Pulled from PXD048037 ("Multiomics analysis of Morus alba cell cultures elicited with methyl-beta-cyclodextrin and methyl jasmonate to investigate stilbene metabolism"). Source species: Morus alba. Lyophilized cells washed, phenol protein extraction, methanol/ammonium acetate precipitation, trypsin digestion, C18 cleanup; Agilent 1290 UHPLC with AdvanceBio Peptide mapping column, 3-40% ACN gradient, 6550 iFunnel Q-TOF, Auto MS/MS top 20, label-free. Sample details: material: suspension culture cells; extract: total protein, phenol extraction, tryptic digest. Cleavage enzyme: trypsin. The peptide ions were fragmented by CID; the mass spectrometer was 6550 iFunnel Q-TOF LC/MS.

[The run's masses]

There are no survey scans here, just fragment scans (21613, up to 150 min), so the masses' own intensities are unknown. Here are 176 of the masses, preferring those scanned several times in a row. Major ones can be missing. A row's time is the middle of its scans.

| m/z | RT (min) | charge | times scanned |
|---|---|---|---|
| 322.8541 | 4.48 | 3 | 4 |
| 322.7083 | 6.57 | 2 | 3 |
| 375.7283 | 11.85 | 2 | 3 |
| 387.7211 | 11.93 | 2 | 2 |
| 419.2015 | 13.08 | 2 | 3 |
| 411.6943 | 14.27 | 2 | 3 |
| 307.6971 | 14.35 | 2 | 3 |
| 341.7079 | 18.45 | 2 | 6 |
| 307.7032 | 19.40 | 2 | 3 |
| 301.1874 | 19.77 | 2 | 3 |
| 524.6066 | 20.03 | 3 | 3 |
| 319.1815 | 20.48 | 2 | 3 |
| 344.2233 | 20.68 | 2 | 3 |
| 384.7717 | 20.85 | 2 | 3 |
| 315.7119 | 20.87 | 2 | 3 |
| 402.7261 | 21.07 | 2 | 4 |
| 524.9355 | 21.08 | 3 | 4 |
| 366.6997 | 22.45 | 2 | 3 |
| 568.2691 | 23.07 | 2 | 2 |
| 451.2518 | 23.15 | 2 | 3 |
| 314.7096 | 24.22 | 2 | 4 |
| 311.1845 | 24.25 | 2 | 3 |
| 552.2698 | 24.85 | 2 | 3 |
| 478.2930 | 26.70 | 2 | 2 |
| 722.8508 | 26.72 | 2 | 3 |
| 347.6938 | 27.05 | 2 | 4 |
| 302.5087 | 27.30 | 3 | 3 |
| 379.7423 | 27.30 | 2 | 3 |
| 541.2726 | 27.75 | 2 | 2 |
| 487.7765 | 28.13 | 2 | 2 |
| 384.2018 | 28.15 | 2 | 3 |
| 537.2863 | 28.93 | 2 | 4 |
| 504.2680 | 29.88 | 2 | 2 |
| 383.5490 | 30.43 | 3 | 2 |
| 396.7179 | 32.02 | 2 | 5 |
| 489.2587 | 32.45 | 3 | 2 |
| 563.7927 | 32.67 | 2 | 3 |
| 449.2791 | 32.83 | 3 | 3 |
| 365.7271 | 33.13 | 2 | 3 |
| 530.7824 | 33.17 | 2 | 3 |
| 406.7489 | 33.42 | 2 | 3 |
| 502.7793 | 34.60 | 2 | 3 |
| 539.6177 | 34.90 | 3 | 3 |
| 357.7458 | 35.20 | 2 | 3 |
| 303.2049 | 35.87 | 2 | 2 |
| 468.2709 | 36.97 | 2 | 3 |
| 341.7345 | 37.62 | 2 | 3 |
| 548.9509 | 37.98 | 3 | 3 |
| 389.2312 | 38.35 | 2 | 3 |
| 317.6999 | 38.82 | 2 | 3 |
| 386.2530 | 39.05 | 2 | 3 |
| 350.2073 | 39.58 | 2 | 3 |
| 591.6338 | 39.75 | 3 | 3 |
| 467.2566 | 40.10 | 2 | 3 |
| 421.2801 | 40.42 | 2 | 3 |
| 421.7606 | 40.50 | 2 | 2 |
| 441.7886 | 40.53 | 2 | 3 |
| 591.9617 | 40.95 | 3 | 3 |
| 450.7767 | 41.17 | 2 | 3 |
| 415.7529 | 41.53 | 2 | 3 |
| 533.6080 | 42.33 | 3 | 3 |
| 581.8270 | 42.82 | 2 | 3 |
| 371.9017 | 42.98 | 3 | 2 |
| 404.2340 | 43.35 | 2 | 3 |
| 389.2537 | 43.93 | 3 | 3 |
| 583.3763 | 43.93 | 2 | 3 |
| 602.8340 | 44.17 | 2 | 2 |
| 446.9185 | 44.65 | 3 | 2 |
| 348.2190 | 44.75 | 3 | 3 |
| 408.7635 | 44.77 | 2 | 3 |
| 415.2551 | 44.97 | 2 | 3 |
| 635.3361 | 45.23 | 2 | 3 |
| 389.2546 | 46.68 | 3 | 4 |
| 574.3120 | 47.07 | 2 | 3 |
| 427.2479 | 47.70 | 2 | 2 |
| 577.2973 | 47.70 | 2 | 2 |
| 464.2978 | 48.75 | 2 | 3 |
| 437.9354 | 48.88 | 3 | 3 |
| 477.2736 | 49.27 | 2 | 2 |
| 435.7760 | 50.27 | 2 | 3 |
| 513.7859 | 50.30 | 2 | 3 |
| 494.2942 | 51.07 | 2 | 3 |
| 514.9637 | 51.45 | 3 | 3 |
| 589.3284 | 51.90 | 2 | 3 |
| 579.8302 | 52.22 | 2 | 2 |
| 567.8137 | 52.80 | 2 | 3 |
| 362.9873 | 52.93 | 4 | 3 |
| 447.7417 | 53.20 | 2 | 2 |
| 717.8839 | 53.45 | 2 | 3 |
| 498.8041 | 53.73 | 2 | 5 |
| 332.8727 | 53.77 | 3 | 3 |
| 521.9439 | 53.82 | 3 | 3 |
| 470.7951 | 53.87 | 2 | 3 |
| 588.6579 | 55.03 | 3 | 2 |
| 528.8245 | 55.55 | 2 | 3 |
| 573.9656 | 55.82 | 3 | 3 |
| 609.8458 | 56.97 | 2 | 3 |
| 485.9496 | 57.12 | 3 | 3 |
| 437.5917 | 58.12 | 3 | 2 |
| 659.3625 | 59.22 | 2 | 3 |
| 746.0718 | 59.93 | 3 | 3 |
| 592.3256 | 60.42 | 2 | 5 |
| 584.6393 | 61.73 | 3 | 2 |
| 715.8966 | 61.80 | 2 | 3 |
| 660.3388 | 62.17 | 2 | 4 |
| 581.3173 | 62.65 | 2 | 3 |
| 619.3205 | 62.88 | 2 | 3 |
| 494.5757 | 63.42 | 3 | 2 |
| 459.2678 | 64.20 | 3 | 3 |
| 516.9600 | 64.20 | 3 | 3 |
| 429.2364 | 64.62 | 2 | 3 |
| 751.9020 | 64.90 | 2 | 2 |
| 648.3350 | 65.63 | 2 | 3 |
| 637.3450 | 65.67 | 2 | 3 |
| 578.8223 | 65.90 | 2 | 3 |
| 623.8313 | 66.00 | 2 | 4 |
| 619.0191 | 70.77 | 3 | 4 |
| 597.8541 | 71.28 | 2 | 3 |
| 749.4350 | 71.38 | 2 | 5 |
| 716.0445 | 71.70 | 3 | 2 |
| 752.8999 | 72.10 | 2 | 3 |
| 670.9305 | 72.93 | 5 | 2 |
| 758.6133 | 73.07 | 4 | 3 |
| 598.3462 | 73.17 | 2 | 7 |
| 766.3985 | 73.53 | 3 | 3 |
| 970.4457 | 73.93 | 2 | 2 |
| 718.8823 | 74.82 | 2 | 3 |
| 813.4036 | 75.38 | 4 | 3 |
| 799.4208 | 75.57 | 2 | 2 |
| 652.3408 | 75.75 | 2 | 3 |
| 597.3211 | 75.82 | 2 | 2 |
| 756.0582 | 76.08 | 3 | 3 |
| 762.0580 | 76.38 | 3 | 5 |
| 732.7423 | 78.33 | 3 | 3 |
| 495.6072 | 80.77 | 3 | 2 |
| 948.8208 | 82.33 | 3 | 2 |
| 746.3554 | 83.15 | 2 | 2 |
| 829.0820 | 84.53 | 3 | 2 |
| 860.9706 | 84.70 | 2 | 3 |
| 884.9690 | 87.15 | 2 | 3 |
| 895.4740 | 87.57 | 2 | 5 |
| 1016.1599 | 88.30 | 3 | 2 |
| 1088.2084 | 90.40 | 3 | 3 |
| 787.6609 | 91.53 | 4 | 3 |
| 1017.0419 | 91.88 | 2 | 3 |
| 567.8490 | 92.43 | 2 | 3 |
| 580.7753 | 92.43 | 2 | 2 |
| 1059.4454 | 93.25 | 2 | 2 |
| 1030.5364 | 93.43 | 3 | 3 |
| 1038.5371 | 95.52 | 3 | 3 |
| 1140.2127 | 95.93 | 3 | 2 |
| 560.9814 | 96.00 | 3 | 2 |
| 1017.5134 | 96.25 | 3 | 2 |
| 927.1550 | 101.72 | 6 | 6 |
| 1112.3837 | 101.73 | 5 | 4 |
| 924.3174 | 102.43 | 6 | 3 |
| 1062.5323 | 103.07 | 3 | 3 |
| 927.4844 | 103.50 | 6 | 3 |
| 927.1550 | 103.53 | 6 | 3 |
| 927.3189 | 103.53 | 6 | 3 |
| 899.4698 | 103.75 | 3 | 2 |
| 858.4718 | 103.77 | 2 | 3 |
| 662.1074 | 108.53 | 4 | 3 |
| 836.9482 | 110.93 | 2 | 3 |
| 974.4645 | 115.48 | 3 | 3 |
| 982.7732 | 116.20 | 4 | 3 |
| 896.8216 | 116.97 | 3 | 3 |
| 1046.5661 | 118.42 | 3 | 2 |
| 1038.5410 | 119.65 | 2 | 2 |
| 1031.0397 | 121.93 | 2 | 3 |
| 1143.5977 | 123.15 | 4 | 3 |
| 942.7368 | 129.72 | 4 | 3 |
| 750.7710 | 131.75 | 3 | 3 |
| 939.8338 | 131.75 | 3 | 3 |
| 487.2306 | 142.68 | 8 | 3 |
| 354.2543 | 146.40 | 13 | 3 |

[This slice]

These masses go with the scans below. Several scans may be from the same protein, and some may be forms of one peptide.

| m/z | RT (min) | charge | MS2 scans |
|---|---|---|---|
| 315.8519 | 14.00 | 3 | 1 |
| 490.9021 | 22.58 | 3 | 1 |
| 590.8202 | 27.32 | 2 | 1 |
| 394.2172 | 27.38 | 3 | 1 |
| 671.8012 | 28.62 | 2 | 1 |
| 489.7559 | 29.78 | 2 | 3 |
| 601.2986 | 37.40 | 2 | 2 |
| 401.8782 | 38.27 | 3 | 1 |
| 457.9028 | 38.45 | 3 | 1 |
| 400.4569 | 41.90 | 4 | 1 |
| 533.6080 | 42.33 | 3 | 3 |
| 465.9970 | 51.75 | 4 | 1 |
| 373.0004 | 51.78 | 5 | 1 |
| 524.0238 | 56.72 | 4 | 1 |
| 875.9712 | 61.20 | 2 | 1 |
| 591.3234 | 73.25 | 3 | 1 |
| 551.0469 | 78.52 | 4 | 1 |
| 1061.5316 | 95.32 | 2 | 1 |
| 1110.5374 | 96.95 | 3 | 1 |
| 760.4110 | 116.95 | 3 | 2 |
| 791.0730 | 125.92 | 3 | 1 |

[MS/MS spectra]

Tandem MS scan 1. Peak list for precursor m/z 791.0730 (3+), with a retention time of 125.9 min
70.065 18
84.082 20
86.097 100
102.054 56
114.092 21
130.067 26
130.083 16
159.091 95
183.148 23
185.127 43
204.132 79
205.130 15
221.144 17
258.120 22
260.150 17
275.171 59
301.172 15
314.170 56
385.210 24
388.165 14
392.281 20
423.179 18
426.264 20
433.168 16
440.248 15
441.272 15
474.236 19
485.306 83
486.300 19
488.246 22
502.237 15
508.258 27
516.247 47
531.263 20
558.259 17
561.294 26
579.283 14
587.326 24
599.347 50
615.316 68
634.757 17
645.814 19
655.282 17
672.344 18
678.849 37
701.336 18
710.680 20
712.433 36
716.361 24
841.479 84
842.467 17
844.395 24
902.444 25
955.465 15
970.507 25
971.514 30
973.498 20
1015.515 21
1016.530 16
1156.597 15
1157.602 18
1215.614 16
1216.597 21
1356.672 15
Ions assigned: no assignments
Best candidate: not identified

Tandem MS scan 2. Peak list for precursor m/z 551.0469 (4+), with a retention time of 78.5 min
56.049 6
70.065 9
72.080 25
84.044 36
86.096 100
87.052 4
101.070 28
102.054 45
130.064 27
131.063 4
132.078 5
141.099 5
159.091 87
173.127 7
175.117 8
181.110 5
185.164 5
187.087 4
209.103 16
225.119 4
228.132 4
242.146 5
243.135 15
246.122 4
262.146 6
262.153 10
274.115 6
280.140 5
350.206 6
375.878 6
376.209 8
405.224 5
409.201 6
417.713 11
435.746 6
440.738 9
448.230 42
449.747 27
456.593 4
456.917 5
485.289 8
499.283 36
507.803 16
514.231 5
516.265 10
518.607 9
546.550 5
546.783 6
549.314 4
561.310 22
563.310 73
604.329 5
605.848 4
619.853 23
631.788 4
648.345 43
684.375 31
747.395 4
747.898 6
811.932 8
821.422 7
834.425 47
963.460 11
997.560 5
Ions assigned: 175.117 y1 +R; 448.230 y3 +W(ox)A; 561.310 y4 +L; 648.345 y5 +S; 834.425 y6 +W; 417.713 y6^2; 963.460 y7 +E; 209.103 b2 +AH; 280.140 b3 +A; 516.265 b5 +VH; 449.747 b9^2; 997.560 b10 +V; 499.283 b10^2; 563.310 b11^2 +Q; 375.878 b11^3; 619.853 b12^2 +L; 684.375 b13^2 +E; 456.593 b13^3; 518.607 b14^3 +W; 409.201 y6-NH3^2; 405.224 b8-H2O^2; 440.738 b9-H2O^2; 811.932 b15-H2O^2; 181.110 a2; 546.550 prec-H2O^4; 546.783 prec-NH3^4; 228.132 int(VQ); 243.135 int(LE); 70.065 Imm-P; 72.080 Imm-V; 84.044 Imm-E-H2O; 86.096 Imm-L/I; 101.070 Imm-Q; 102.054 Imm-E; 159.091 Imm-W
Best candidate: AHAVHPITAVQLEWSLW(ox)AR
Assignment confidence: 70%
Alternatives: other [30%]

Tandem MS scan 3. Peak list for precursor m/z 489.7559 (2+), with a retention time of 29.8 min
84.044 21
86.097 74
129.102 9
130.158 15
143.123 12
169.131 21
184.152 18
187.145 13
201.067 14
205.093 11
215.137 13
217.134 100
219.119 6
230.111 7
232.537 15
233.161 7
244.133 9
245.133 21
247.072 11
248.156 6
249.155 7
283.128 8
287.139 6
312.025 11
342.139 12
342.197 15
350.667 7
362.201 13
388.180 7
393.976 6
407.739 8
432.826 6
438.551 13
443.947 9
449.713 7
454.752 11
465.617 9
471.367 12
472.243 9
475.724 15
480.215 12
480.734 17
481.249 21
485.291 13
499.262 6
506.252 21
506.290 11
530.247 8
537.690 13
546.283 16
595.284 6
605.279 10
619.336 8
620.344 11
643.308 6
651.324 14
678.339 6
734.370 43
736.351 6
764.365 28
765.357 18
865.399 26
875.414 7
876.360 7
Ions assigned: 546.283 y4; 764.365 y6 +SM; 865.399 y7 +T; 215.137 b2 +LT; 287.139 y2-NH3; 187.145 a2; 84.044 Imm-E-H2O; 86.097 Imm-L/I
Best candidate: LTSMIEER
Assignment confidence: 85%
Alternatives: other [15%]

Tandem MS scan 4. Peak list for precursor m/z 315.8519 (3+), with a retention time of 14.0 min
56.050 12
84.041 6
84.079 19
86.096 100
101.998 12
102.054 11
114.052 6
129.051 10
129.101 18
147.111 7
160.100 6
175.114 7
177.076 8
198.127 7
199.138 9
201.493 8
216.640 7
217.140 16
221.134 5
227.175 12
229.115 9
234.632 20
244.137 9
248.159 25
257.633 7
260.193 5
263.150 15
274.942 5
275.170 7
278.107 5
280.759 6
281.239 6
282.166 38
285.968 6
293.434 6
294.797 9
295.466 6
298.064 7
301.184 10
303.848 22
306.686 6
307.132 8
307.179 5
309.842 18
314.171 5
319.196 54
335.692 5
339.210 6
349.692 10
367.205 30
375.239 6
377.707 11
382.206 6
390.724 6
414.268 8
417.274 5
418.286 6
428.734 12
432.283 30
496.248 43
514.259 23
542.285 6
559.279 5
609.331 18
Ions assigned: 147.111 y1 +K; 248.159 y2 +T; 319.196 y3 +A; 160.100 y3^2; 432.283 y4 +L; 216.640 y4^2; 514.259 b4; 257.633 b4^2; 314.171 b5^2 +L; 349.692 b6^2 +A; 129.101 y1-H2O; 301.184 y3-H2O; 414.268 y4-H2O; 367.205 b3-H2O; 496.248 b4-H2O; 609.331 b5-H2O; 102.054 a1; 309.842 prec-H2O^3; 229.115 int(VE); 84.079 Imm-K-NH3; 86.096 Imm-L/I
Best candidate: ERVELATK
Assignment confidence: 90%

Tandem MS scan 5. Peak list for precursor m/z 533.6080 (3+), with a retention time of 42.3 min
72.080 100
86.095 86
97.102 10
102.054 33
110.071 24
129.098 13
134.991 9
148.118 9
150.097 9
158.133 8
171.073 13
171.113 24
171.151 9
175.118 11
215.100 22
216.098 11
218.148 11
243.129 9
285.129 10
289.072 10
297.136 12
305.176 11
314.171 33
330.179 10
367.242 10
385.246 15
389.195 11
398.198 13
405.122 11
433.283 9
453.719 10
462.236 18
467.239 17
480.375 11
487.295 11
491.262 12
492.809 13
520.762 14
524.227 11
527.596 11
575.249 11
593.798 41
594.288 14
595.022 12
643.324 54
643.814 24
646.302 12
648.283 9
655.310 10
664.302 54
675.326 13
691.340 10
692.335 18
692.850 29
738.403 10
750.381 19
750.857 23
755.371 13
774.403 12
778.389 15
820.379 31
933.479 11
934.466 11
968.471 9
Ions assigned: 175.118 y1 +R; 675.326 y5; 774.403 y6 +V; 968.471 y8 +GH; 593.798 y10^2 +FA; 643.324 y11^2 +V; 692.850 y12^2 +V; 750.381 y13^2 +D; 215.100 b2 +VD; 314.171 b3 +V; 527.596 prec-H2O^3; 72.080 Imm-V; 102.054 Imm-E; 110.071 Imm-H
Best candidate: VDVVFAGHVHAYER
Assignment confidence: 99%

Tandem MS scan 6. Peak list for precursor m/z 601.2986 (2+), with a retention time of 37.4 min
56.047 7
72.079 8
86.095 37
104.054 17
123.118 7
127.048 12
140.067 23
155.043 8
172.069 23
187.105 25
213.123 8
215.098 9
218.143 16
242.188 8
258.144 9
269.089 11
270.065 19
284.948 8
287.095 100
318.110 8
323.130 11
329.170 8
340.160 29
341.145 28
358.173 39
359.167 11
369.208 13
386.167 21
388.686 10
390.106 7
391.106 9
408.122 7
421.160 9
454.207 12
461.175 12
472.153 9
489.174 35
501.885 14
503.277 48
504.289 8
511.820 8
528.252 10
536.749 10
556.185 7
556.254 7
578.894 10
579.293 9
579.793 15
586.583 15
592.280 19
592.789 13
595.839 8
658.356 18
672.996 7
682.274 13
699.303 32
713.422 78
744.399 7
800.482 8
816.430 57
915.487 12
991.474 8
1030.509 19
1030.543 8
Ions assigned: 503.277 y5; 713.422 y7 +PI; 816.430 y8 +C; 915.487 y9 +V; 1030.509 y10 +D; 172.069 b2 +GN; 287.095 b3 +D; 386.167 b4 +V; 489.174 b5 +C; 699.303 b7 +PI; 155.043 b2-NH3; 269.089 b3-H2O; 270.065 b3-NH3; 472.153 b5-NH3; 682.274 b7-NH3; 461.175 a5; 592.280 prec-H2O^2; 592.789 prec-NH3^2; 318.110 int(DVC); 369.208 int(IPGT); 72.079 Imm-V; 86.095 Imm-L/I
Best candidate: GNDVCPIPGTTK
Assignment confidence: 80%
Alternatives: other [20%]

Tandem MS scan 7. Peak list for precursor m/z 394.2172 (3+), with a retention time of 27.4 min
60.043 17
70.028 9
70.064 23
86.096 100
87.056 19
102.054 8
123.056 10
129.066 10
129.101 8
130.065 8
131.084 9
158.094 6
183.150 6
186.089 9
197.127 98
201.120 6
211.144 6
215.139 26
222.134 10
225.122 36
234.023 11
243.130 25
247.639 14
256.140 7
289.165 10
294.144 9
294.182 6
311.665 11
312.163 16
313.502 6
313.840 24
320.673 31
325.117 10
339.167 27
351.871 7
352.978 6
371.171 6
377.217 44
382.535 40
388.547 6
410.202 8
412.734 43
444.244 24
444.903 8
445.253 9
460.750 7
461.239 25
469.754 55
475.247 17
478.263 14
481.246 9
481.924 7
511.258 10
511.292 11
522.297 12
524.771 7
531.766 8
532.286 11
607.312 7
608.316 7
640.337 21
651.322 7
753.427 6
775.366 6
Ions assigned: 511.292 y4; 640.337 y5 +E; 320.673 y5^2; 753.427 y6 +L; 377.217 y6^2; 412.734 y7^2 +A; 469.754 y8^2 +N; 243.130 b2 +EI; 129.101 y1-H2O; 247.639 y4-NH3^2; 311.665 y5-H2O^2; 312.163 y5-NH3^2; 460.750 y8-H2O^2; 461.239 y8-NH3^2; 225.122 b2-H2O; 339.167 b3-H2O; 410.202 b4-H2O; 102.054 a1; 215.139 a2; 388.547 prec-NH3^3; 186.089 int(NA); 86.096 Imm-L/I; 87.056 Imm-N
Best candidate: EINALEQHVK
Assignment confidence: 99%

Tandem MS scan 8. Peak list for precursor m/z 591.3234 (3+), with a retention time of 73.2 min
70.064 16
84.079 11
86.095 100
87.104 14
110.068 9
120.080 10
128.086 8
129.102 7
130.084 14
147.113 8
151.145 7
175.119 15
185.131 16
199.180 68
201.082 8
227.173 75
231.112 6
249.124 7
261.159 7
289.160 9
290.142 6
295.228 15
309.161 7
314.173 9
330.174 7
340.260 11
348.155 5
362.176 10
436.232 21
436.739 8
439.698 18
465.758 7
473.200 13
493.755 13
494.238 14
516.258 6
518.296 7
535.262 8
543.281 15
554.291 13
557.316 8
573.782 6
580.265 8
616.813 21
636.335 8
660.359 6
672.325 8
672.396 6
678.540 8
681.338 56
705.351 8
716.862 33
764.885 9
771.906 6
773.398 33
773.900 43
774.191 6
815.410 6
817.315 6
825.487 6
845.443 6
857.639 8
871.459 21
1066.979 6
Ions assigned: 175.119 y1 +R; 290.142 y2 +D; 871.459 y7; 436.232 y7^2; 493.755 y8^2 +D; 543.281 y9^2 +V; 616.813 y10^2 +F; 681.338 y11^2 +E; 716.862 y12^2 +A; 773.398 y13^2 +L; 227.173 b2 +LL; 340.260 b3 +L; 672.325 y11-H2O^2; 764.885 y13-NH3^2; 199.180 a2; 314.173 int(LAE); 348.155 int(AEF); 70.064 Imm-P; 84.079 Imm-K-NH3; 86.095 Imm-L/I; 120.080 Imm-F; 773.900 y13^2 M+1
Best candidate: LLLAEFVDPQEVKDR
Assignment confidence: 99%

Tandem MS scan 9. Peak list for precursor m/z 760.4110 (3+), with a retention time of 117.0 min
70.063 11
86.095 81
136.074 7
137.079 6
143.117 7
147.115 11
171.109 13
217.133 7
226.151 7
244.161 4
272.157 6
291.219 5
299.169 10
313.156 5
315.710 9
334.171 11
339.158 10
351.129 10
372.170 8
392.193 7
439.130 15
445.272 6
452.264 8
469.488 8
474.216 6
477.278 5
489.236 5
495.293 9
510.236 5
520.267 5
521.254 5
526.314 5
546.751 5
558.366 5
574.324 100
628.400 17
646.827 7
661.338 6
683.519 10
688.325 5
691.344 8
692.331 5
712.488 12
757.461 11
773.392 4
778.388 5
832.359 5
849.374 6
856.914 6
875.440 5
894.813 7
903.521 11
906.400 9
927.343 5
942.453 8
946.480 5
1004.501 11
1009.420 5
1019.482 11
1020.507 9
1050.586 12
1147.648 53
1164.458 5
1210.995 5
Ions assigned: 147.115 y1 +K; 244.161 y2 +P; 628.400 y6; 903.521 y8 +FQ; 452.264 y8^2; 1050.586 y9 +F; 1147.648 y10 +P; 574.324 y10^2; 171.109 b2 +GI; 334.171 b3 +Y; 906.400 b7; 1019.482 b8 +L; 226.151 y2-H2O; 143.117 a2; 272.157 int(AVT); 299.169 int(QAV); 392.193 int(PFF); 70.063 Imm-P; 86.095 Imm-L/I; 136.074 Imm-Y
Best candidate: GIYWQEELIPFFQAVTLPK
Assignment confidence: 99%

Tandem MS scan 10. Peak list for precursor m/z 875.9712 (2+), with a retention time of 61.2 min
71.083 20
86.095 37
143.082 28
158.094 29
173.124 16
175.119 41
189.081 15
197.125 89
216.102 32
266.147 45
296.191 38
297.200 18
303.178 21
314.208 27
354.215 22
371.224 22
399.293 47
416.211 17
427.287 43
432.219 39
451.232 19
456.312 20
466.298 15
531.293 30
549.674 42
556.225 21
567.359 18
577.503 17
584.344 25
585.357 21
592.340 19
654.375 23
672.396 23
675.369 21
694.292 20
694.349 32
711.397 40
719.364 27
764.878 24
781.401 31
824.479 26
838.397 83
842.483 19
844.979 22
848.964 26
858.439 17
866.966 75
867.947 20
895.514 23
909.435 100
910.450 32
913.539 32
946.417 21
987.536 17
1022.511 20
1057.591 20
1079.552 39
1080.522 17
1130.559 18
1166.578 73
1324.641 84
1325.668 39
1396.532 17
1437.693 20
Ions assigned: 175.119 y1 +R; 303.178 y2 +Q; 432.219 y3 +E; 531.293 y4 +V; 694.349 y5 +Y; 838.397 y7 +GS; 909.435 y8 +A; 1022.511 y9 +L; 1079.552 y10 +G; 1166.578 y11 +S; 1324.641 y13 +GT; 719.364 y14^2 +L; 314.208 b3 +ITV; 427.287 b4 +L; 585.357 b6 +GT; 672.396 b7 +S; 842.483 b9 +GL; 913.539 b10 +A; 1057.591 b12 +GS; 158.094 y1-NH3; 197.125 b2-H2O; 296.191 b3-H2O; 466.298 b5-H2O; 567.359 b6-H2O; 654.375 b7-H2O; 711.397 b8-H2O; 824.479 b9-H2O; 895.514 b10-H2O; 399.293 a4; 866.966 prec-H2O^2; 86.095 Imm-L/I
Best candidate: ITVLGTSGLAGSYVEQR
Assignment confidence: 99%

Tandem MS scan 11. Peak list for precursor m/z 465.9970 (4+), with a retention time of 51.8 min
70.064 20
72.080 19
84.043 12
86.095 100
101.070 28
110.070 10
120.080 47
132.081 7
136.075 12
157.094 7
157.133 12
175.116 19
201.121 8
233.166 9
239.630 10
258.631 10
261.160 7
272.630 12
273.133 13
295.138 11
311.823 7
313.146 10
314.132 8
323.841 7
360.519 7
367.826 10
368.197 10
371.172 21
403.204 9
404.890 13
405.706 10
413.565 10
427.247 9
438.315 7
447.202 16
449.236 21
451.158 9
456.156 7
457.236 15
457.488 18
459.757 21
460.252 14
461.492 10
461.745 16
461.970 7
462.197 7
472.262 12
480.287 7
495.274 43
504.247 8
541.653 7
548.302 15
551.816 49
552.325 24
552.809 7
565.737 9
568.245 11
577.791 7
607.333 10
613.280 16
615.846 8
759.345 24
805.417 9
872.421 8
Ions assigned: 175.116 y1 +R; 449.236 y3 +HH; 548.302 y4 +V; 805.417 y6 +AW; 459.757 y7^2 +L; 495.274 y8^2 +A; 551.816 y9^2 +L; 615.846 y10^2 +Q; 472.262 y12^3 +PS; 447.202 b4; 272.630 b5^2 +P; 759.345 b7 +SQ; 872.421 b8 +L; 607.333 y10-NH3^2; 613.280 b6-H2O; 371.172 b7-H2O^2; 461.492 prec-H2O^4; 461.745 prec-NH3^4; 70.064 Imm-P; 72.080 Imm-V; 86.095 Imm-L/I; 101.070 Imm-Q; 110.070 Imm-H
Best candidate: KGC(cam)TPSQLALAWVHHR
Assignment confidence: 99%

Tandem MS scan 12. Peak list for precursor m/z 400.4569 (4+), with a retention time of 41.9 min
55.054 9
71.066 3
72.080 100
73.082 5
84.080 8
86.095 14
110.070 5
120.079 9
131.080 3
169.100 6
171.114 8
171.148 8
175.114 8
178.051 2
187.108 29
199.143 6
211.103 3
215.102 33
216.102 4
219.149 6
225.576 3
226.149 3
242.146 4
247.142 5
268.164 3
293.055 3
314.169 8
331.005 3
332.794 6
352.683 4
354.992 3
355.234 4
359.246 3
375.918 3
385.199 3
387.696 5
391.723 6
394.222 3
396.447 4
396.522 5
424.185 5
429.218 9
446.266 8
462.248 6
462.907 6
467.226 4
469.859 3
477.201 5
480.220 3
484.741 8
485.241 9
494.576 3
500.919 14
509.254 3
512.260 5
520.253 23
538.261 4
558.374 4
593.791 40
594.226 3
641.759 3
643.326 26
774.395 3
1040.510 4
Same neutral mass as scan 5, at another charge and at about the same time. Recurring here: that scan's b2, b3, y6, y10^2 and y11^2.
Ions assigned: 467.226 y3 +YER; 538.261 y4 +A; 774.395 y6 +VH; 387.696 y6^2; 484.741 y8^2 +GH; 520.253 y9^2 +A; 593.791 y10^2 +F; 643.326 y11^2 +V; 429.218 y11^3; 462.248 y12^3 +V; 215.102 b2 +VD; 314.169 b3 +V; 187.108 a2; 171.148 int(VV-CO); 199.143 int(VV); 219.149 int(VF-CO); 247.142 int(VF); 72.080 Imm-V; 110.070 Imm-H; 120.079 Imm-F; 73.082 Imm-V M+1; 485.241 y8^2 M+1
Best candidate: VDVVFAGHVHAYER
Assignment confidence: 99%

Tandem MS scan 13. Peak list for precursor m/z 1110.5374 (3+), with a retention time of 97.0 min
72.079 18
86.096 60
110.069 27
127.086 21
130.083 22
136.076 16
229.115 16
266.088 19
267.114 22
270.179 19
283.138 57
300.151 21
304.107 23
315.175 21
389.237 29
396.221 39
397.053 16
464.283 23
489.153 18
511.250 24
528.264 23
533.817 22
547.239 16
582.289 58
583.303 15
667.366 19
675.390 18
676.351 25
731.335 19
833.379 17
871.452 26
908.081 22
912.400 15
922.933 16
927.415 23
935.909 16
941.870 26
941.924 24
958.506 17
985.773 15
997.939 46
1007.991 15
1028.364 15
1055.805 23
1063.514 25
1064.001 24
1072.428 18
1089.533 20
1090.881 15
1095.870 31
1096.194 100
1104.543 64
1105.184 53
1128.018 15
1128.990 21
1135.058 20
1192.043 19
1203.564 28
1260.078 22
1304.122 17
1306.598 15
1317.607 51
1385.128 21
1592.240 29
Ions assigned: no assignments
Best candidate: not identified

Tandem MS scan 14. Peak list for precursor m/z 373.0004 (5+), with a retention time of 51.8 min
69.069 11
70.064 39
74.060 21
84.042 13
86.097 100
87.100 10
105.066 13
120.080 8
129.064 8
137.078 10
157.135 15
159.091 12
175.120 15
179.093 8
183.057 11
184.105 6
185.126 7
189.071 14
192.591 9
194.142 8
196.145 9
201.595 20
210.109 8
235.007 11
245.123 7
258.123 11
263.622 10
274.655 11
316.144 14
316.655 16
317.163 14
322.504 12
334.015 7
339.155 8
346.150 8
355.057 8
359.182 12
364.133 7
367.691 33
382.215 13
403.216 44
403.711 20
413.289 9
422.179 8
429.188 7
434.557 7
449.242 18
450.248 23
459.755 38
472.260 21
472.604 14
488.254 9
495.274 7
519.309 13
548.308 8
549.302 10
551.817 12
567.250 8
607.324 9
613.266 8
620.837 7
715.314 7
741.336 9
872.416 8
Same neutral mass as scan 11, in a different charge state and at about the same time. Recurring here: scan 11's b8, y1, y3, y4, y7^2, y8^2, y9^2 and y12^3.
Ions assigned: 175.120 y1 +R; 449.242 y3 +HH; 548.308 y4 +V; 274.655 y4^2; 367.691 y5^2 +W; 403.216 y6^2 +A; 459.755 y7^2 +L; 495.274 y8^2 +A; 551.817 y9^2 +L; 472.260 y12^3 +PSQ; 346.150 b3 +KGC(cam); 316.144 b6^2 +TPS; 872.416 b8 +QL; 359.182 y5-NH3^2; 607.324 y10-NH3^2; 429.188 b4-H2O; 263.622 b5-H2O^2; 613.266 b6-H2O; 741.336 b7-H2O; 258.123 int(AW); 70.064 Imm-P; 74.060 Imm-T; 86.097 Imm-L/I; 159.091 Imm-W; 87.100 Imm-L/I M+1
Best candidate: KGC(cam)TPSQLALAWVHHR
Assignment confidence: 99%

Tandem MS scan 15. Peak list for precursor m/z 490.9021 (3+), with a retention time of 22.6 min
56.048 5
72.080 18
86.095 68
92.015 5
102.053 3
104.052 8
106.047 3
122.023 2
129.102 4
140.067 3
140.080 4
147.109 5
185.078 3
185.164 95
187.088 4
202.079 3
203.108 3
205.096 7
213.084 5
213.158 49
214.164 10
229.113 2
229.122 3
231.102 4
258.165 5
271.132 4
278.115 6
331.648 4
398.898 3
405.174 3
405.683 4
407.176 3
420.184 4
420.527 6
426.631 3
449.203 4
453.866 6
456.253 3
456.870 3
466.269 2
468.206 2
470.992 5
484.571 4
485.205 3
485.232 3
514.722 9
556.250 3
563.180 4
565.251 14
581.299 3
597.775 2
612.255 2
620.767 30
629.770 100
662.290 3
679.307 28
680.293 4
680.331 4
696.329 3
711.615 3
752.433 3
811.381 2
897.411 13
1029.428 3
Ions assigned: 466.269 y3 +YRK; 581.299 y4 +D; 696.329 y5 +D; 405.683 y6^2 +N; 897.411 y7 +S; 449.203 y7^2; 514.722 y8^2 +M; 565.251 y9^2 +T; 629.770 y10^2 +E; 420.184 y10^3; 679.307 y11^2 +V; 213.158 b2 +LV; 129.102 y1-H2O; 556.250 y9-H2O^2; 620.767 y10-H2O^2; 185.164 a2; 485.232 prec-NH3^3; 202.079 int(SN); 72.080 Imm-V; 86.095 Imm-L/I; 102.053 Imm-E; 104.052 Imm-M
Best candidate: LVETMSNDDYRK
Assignment confidence: 99%

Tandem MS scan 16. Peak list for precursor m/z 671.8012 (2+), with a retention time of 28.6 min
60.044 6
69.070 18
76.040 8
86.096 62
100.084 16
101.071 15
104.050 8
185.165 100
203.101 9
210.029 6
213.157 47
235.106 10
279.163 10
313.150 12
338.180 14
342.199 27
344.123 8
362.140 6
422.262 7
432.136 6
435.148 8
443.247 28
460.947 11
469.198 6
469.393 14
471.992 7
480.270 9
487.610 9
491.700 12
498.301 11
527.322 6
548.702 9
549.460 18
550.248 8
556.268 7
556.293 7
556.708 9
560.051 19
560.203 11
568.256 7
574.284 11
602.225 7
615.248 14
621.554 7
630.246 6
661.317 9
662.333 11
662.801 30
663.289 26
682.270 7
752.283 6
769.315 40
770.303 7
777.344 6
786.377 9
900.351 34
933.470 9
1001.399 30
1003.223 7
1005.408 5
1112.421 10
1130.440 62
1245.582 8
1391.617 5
Relative to scan 15, the neutral mass is about 128.10 Da lighter. Recurring here: that scan's b2. Moved by the same mass, divided by the ion's charge: that scan's y3 to 338.180 (y2 here), y7 to 769.315 (y6 here), y11^2 to 615.248 (y10^2 here).
Ions assigned: 338.180 y2 +YR; 682.270 y5 +NDD; 769.315 y6 +S; 900.351 y7 +M; 1001.399 y8 +T; 1130.440 y9 +E; 615.248 y10^2 +V; 213.157 b2 +LV; 342.199 b3 +E; 443.247 b4 +T; 574.284 b5 +M; 661.317 b6 +S; 1005.408 b9 +NDD; 752.283 y6-NH3; 1112.421 y9-H2O; 556.708 y9-H2O^2; 556.268 b5-H2O; 185.165 a2; 662.801 prec-H2O^2; 663.289 prec-NH3^2; 60.044 Imm-S; 86.096 Imm-L/I; 104.050 Imm-M
Best candidate: LVETMSNDDYR
Assignment confidence: 99%

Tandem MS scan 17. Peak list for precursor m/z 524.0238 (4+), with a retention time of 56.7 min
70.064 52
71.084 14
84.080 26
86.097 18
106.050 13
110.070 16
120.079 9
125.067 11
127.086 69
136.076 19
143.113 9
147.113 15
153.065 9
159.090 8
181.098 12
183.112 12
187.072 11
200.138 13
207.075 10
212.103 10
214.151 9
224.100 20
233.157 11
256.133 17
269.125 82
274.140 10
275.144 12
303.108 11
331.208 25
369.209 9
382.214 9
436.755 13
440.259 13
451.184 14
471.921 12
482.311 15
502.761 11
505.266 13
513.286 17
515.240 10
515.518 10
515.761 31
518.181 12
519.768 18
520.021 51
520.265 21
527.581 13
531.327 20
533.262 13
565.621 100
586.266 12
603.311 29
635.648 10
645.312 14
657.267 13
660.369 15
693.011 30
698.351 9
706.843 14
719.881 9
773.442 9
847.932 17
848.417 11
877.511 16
Ions assigned: no assignments
Best candidate: no confident match

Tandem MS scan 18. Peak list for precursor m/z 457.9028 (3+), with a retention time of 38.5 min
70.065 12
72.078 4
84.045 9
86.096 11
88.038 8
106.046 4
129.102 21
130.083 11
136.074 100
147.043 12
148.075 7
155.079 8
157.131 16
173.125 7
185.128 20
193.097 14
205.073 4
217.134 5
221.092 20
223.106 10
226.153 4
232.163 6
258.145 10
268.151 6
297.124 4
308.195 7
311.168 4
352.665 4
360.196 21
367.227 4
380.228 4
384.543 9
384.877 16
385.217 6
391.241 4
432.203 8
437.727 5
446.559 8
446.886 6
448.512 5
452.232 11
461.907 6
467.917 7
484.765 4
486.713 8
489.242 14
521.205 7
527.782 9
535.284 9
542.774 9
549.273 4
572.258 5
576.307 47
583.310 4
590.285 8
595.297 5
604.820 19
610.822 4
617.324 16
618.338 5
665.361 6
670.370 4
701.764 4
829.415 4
Ions assigned: 391.241 y3 +MIK; 617.324 y5 +PE; 829.415 y7 +PD; 527.782 y9^2 +PK; 576.307 y10^2 +P; 384.543 y10^3; 604.820 y11^2 +G; 221.092 b2 +YG; 129.102 y1-H2O; 193.097 a2; 452.232 prec-NH3^3; 226.153 int(PK); 380.228 int(GPPK); 535.284 int(PPKPD); 70.065 Imm-P; 84.045 Imm-E-H2O; 86.096 Imm-L/I; 88.038 Imm-D; 136.074 Imm-Y
Best candidate: YGPPKPDPEMIK
Assignment confidence: 99%

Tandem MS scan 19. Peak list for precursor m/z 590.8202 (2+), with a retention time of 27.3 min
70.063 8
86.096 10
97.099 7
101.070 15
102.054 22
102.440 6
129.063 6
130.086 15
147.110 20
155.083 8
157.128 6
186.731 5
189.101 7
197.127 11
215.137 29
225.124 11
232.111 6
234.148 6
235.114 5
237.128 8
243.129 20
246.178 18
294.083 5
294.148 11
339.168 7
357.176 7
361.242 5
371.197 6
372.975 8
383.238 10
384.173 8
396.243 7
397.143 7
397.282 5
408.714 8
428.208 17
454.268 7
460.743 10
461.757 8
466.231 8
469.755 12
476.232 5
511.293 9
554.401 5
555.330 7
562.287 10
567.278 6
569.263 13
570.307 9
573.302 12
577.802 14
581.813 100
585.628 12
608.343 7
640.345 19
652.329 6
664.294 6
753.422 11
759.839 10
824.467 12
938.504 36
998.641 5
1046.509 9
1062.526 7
Same neutral mass as scan 7, at another charge and at about the same time. Recurring here: scan 7's b2, y4, y5, y6 and y8^2.
Ions assigned: 147.110 y1 +K; 246.178 y2 +V; 383.238 y3 +H; 511.293 y4 +Q; 640.345 y5 +E; 753.422 y6 +L; 824.467 y7 +A; 938.504 y8 +N; 469.755 y8^2; 243.129 b2 +EI; 357.176 b3 +N; 428.208 b4 +A; 130.086 y1-NH3; 460.743 y8-H2O^2; 225.124 b2-H2O; 339.168 b3-H2O; 652.329 b6-H2O; 102.054 a1; 215.137 a2; 581.813 prec-H2O^2; 86.096 Imm-L/I; 101.070 Imm-Q
Best candidate: EINALEQHVK
Assignment confidence: 99%

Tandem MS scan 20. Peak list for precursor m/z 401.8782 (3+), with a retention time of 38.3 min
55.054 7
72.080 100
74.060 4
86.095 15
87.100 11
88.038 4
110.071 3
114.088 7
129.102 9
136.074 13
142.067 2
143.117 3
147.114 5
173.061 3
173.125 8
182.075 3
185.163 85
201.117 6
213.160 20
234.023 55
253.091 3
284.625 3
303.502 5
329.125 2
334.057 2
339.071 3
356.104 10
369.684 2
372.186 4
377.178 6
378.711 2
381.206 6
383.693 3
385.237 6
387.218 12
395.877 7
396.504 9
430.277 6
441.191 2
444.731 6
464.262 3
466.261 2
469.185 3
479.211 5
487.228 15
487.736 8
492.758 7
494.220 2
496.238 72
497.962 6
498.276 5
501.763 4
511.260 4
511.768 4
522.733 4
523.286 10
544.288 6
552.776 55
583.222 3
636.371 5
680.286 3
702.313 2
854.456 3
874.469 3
Ions assigned: 147.114 y1 +K; 74.060 y1^2; 466.261 y4 +YGV; 523.286 y5 +G; 636.371 y6 +L; 387.218 y7^2 +H; 444.731 y8^2 +D; 496.238 y9^2 +C; 552.776 y10^2 +I; 213.160 b2 +VI; 369.684 b7^2; 129.102 y1-H2O; 378.711 y7-NH3^2; 487.228 y9-H2O^2; 185.163 a2; 395.877 prec-H2O^3; 253.091 int(DH); 356.104 int(CDH); 469.185 int(ICDH); 72.080 Imm-V; 86.095 Imm-L/I; 88.038 Imm-D; 110.071 Imm-H; 136.074 Imm-Y
Best candidate: VICDHLGYGVK
Assignment confidence: 99%

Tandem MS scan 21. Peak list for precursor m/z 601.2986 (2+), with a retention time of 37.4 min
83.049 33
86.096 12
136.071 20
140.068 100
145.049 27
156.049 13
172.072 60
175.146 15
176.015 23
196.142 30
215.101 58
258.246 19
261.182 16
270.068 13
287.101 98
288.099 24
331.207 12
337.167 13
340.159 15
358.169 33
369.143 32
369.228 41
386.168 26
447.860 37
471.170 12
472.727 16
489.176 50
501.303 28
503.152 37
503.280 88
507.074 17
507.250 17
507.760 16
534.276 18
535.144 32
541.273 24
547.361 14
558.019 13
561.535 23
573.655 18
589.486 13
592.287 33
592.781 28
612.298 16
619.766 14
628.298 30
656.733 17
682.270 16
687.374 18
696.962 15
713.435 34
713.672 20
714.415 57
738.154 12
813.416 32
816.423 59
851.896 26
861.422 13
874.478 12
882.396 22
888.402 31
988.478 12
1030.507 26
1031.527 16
Ions assigned: 503.280 y5; 816.423 y8 +CPI; 1030.507 y10 +DV; 172.072 b2 +GN; 287.101 b3 +D; 386.168 b4 +V; 489.176 b5 +C; 507.250 y10-NH3^2; 270.068 b3-NH3; 369.143 b4-NH3; 471.170 b5-H2O; 358.169 a4; 592.287 prec-H2O^2; 592.781 prec-NH3^2; 86.096 Imm-L/I
Best candidate: GNDVCPIPGTTK
Assignment confidence: 40%
Alternatives: other [60%]

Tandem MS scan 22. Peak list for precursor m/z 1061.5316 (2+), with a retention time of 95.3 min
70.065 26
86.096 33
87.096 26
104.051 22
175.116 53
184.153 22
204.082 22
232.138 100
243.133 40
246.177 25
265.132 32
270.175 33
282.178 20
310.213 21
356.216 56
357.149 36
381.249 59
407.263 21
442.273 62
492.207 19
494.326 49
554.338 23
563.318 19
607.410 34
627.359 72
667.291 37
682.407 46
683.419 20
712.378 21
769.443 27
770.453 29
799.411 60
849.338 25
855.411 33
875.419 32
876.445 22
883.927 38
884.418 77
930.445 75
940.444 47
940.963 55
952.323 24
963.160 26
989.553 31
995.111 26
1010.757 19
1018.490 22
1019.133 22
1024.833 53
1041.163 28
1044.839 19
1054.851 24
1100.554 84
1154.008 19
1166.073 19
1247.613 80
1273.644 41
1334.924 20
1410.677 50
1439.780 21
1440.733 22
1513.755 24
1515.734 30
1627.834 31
Ions assigned: 175.116 y1 +R; 232.138 y2 +G; 442.273 y4 +PI; 627.359 y6 +GQ; 799.411 y8 +GD; 930.445 y9 +M; 1100.554 y11 +GL; 1247.613 y12 +F; 1410.677 y13 +Y; 855.411 y16^2 +PAM; 883.927 y17^2 +G; 243.133 b2 +EL; 356.216 b3 +I; 712.378 b7; 875.419 b8 +Y; 563.318 b6-H2O; 381.249 int(LIGP); 667.291 int(PAMYFG); 70.065 Imm-P; 86.096 Imm-L/I; 104.051 Imm-M
Best candidate: ELIGPAMYFGLMGDGQPIGR
Assignment confidence: 99%

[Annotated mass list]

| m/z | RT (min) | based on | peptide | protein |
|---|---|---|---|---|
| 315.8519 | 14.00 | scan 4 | ERVELATK | NADP-dependent oxidoreductase domain-containing protein (W9QJ44) |
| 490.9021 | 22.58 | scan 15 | LVETMSNDDYRK | NADP-dependent oxidoreductase domain-containing protein (W9QJ44) |
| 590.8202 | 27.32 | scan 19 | EINALEQHVK | UDP-arabinopyranose mutase (W9QXM6) |
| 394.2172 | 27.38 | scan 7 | EINALEQHVK | UDP-arabinopyranose mutase (W9QXM6) |
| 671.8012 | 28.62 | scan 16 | LVETMSNDDYR | NADP-dependent oxidoreductase domain-containing protein (W9QJ44) |
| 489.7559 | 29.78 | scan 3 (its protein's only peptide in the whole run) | LTSMIEER | RNA-binding protein 25 (W9RKZ1) (rests on one peptide) |
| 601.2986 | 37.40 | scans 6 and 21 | GNDVCPIPGTTK (uncertain) | NADP-dependent oxidoreductase domain-containing protein (W9QJ44), if the peptide is right |
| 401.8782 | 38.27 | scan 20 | VICDHLGYGVK | UDP-arabinopyranose mutase (W9QXM6) |
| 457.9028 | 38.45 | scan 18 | YGPPKPDPEMIK | NADP-dependent oxidoreductase domain-containing protein (W9QJ44) |
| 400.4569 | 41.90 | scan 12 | VDVVFAGHVHAYER | Purple acid phosphatase (W9SFG9) |
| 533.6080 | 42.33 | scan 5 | VDVVFAGHVHAYER | Purple acid phosphatase (W9SFG9) |
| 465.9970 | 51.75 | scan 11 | KGC(cam)TPSQLALAWVHHR | NADP-dependent oxidoreductase domain-containing protein (W9QJ44) |
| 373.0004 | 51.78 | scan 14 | KGC(cam)TPSQLALAWVHHR | NADP-dependent oxidoreductase domain-containing protein (W9QJ44) |
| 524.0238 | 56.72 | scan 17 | unassigned | - |
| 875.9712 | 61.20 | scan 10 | ITVLGTSGLAGSYVEQR | Succinate dehydrogenase subunit 5 (W9QQ76) |
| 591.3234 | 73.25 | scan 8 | LLLAEFVDPQEVKDR | Apoptotic chromatin condensation inducer in the nucleus (W9RB93) |
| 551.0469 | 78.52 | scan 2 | AHAVHPITAVQLEWSLW(ox)AR (uncertain) | NADP-dependent oxidoreductase domain-containing protein (W9QJ44), if the peptide is right |
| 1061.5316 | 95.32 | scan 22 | ELIGPAMYFGLMGDGQPIGR | UDP-arabinopyranose mutase (W9QXM6) |
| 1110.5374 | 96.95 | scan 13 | unassigned | - |
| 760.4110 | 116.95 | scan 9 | GIYWQEELIPFFQAVTLPK | UDP-arabinopyranose mutase (W9QXM6) |
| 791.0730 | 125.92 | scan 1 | unassigned | - |

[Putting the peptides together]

- Scans 4, 11, 14, 15, 16 and 18: 5 peptides of NADP-dependent oxidoreductase domain-containing protein (L484_022319, W9QJ44, Morus notabilis). These scans cover residues 33-44, 82-89, 223-234 and 261-276 of its 344 residues. Scans 2, 6 and 21 may belong here too.
- Scans 7, 9, 19, 20 and 22: 4 peptides of UDP-arabinopyranose mutase (L484_007366, W9QXM6, Morus notabilis). These scans cover residues 117-126, 218-237, 249-259 and 283-301 of its 365 residues.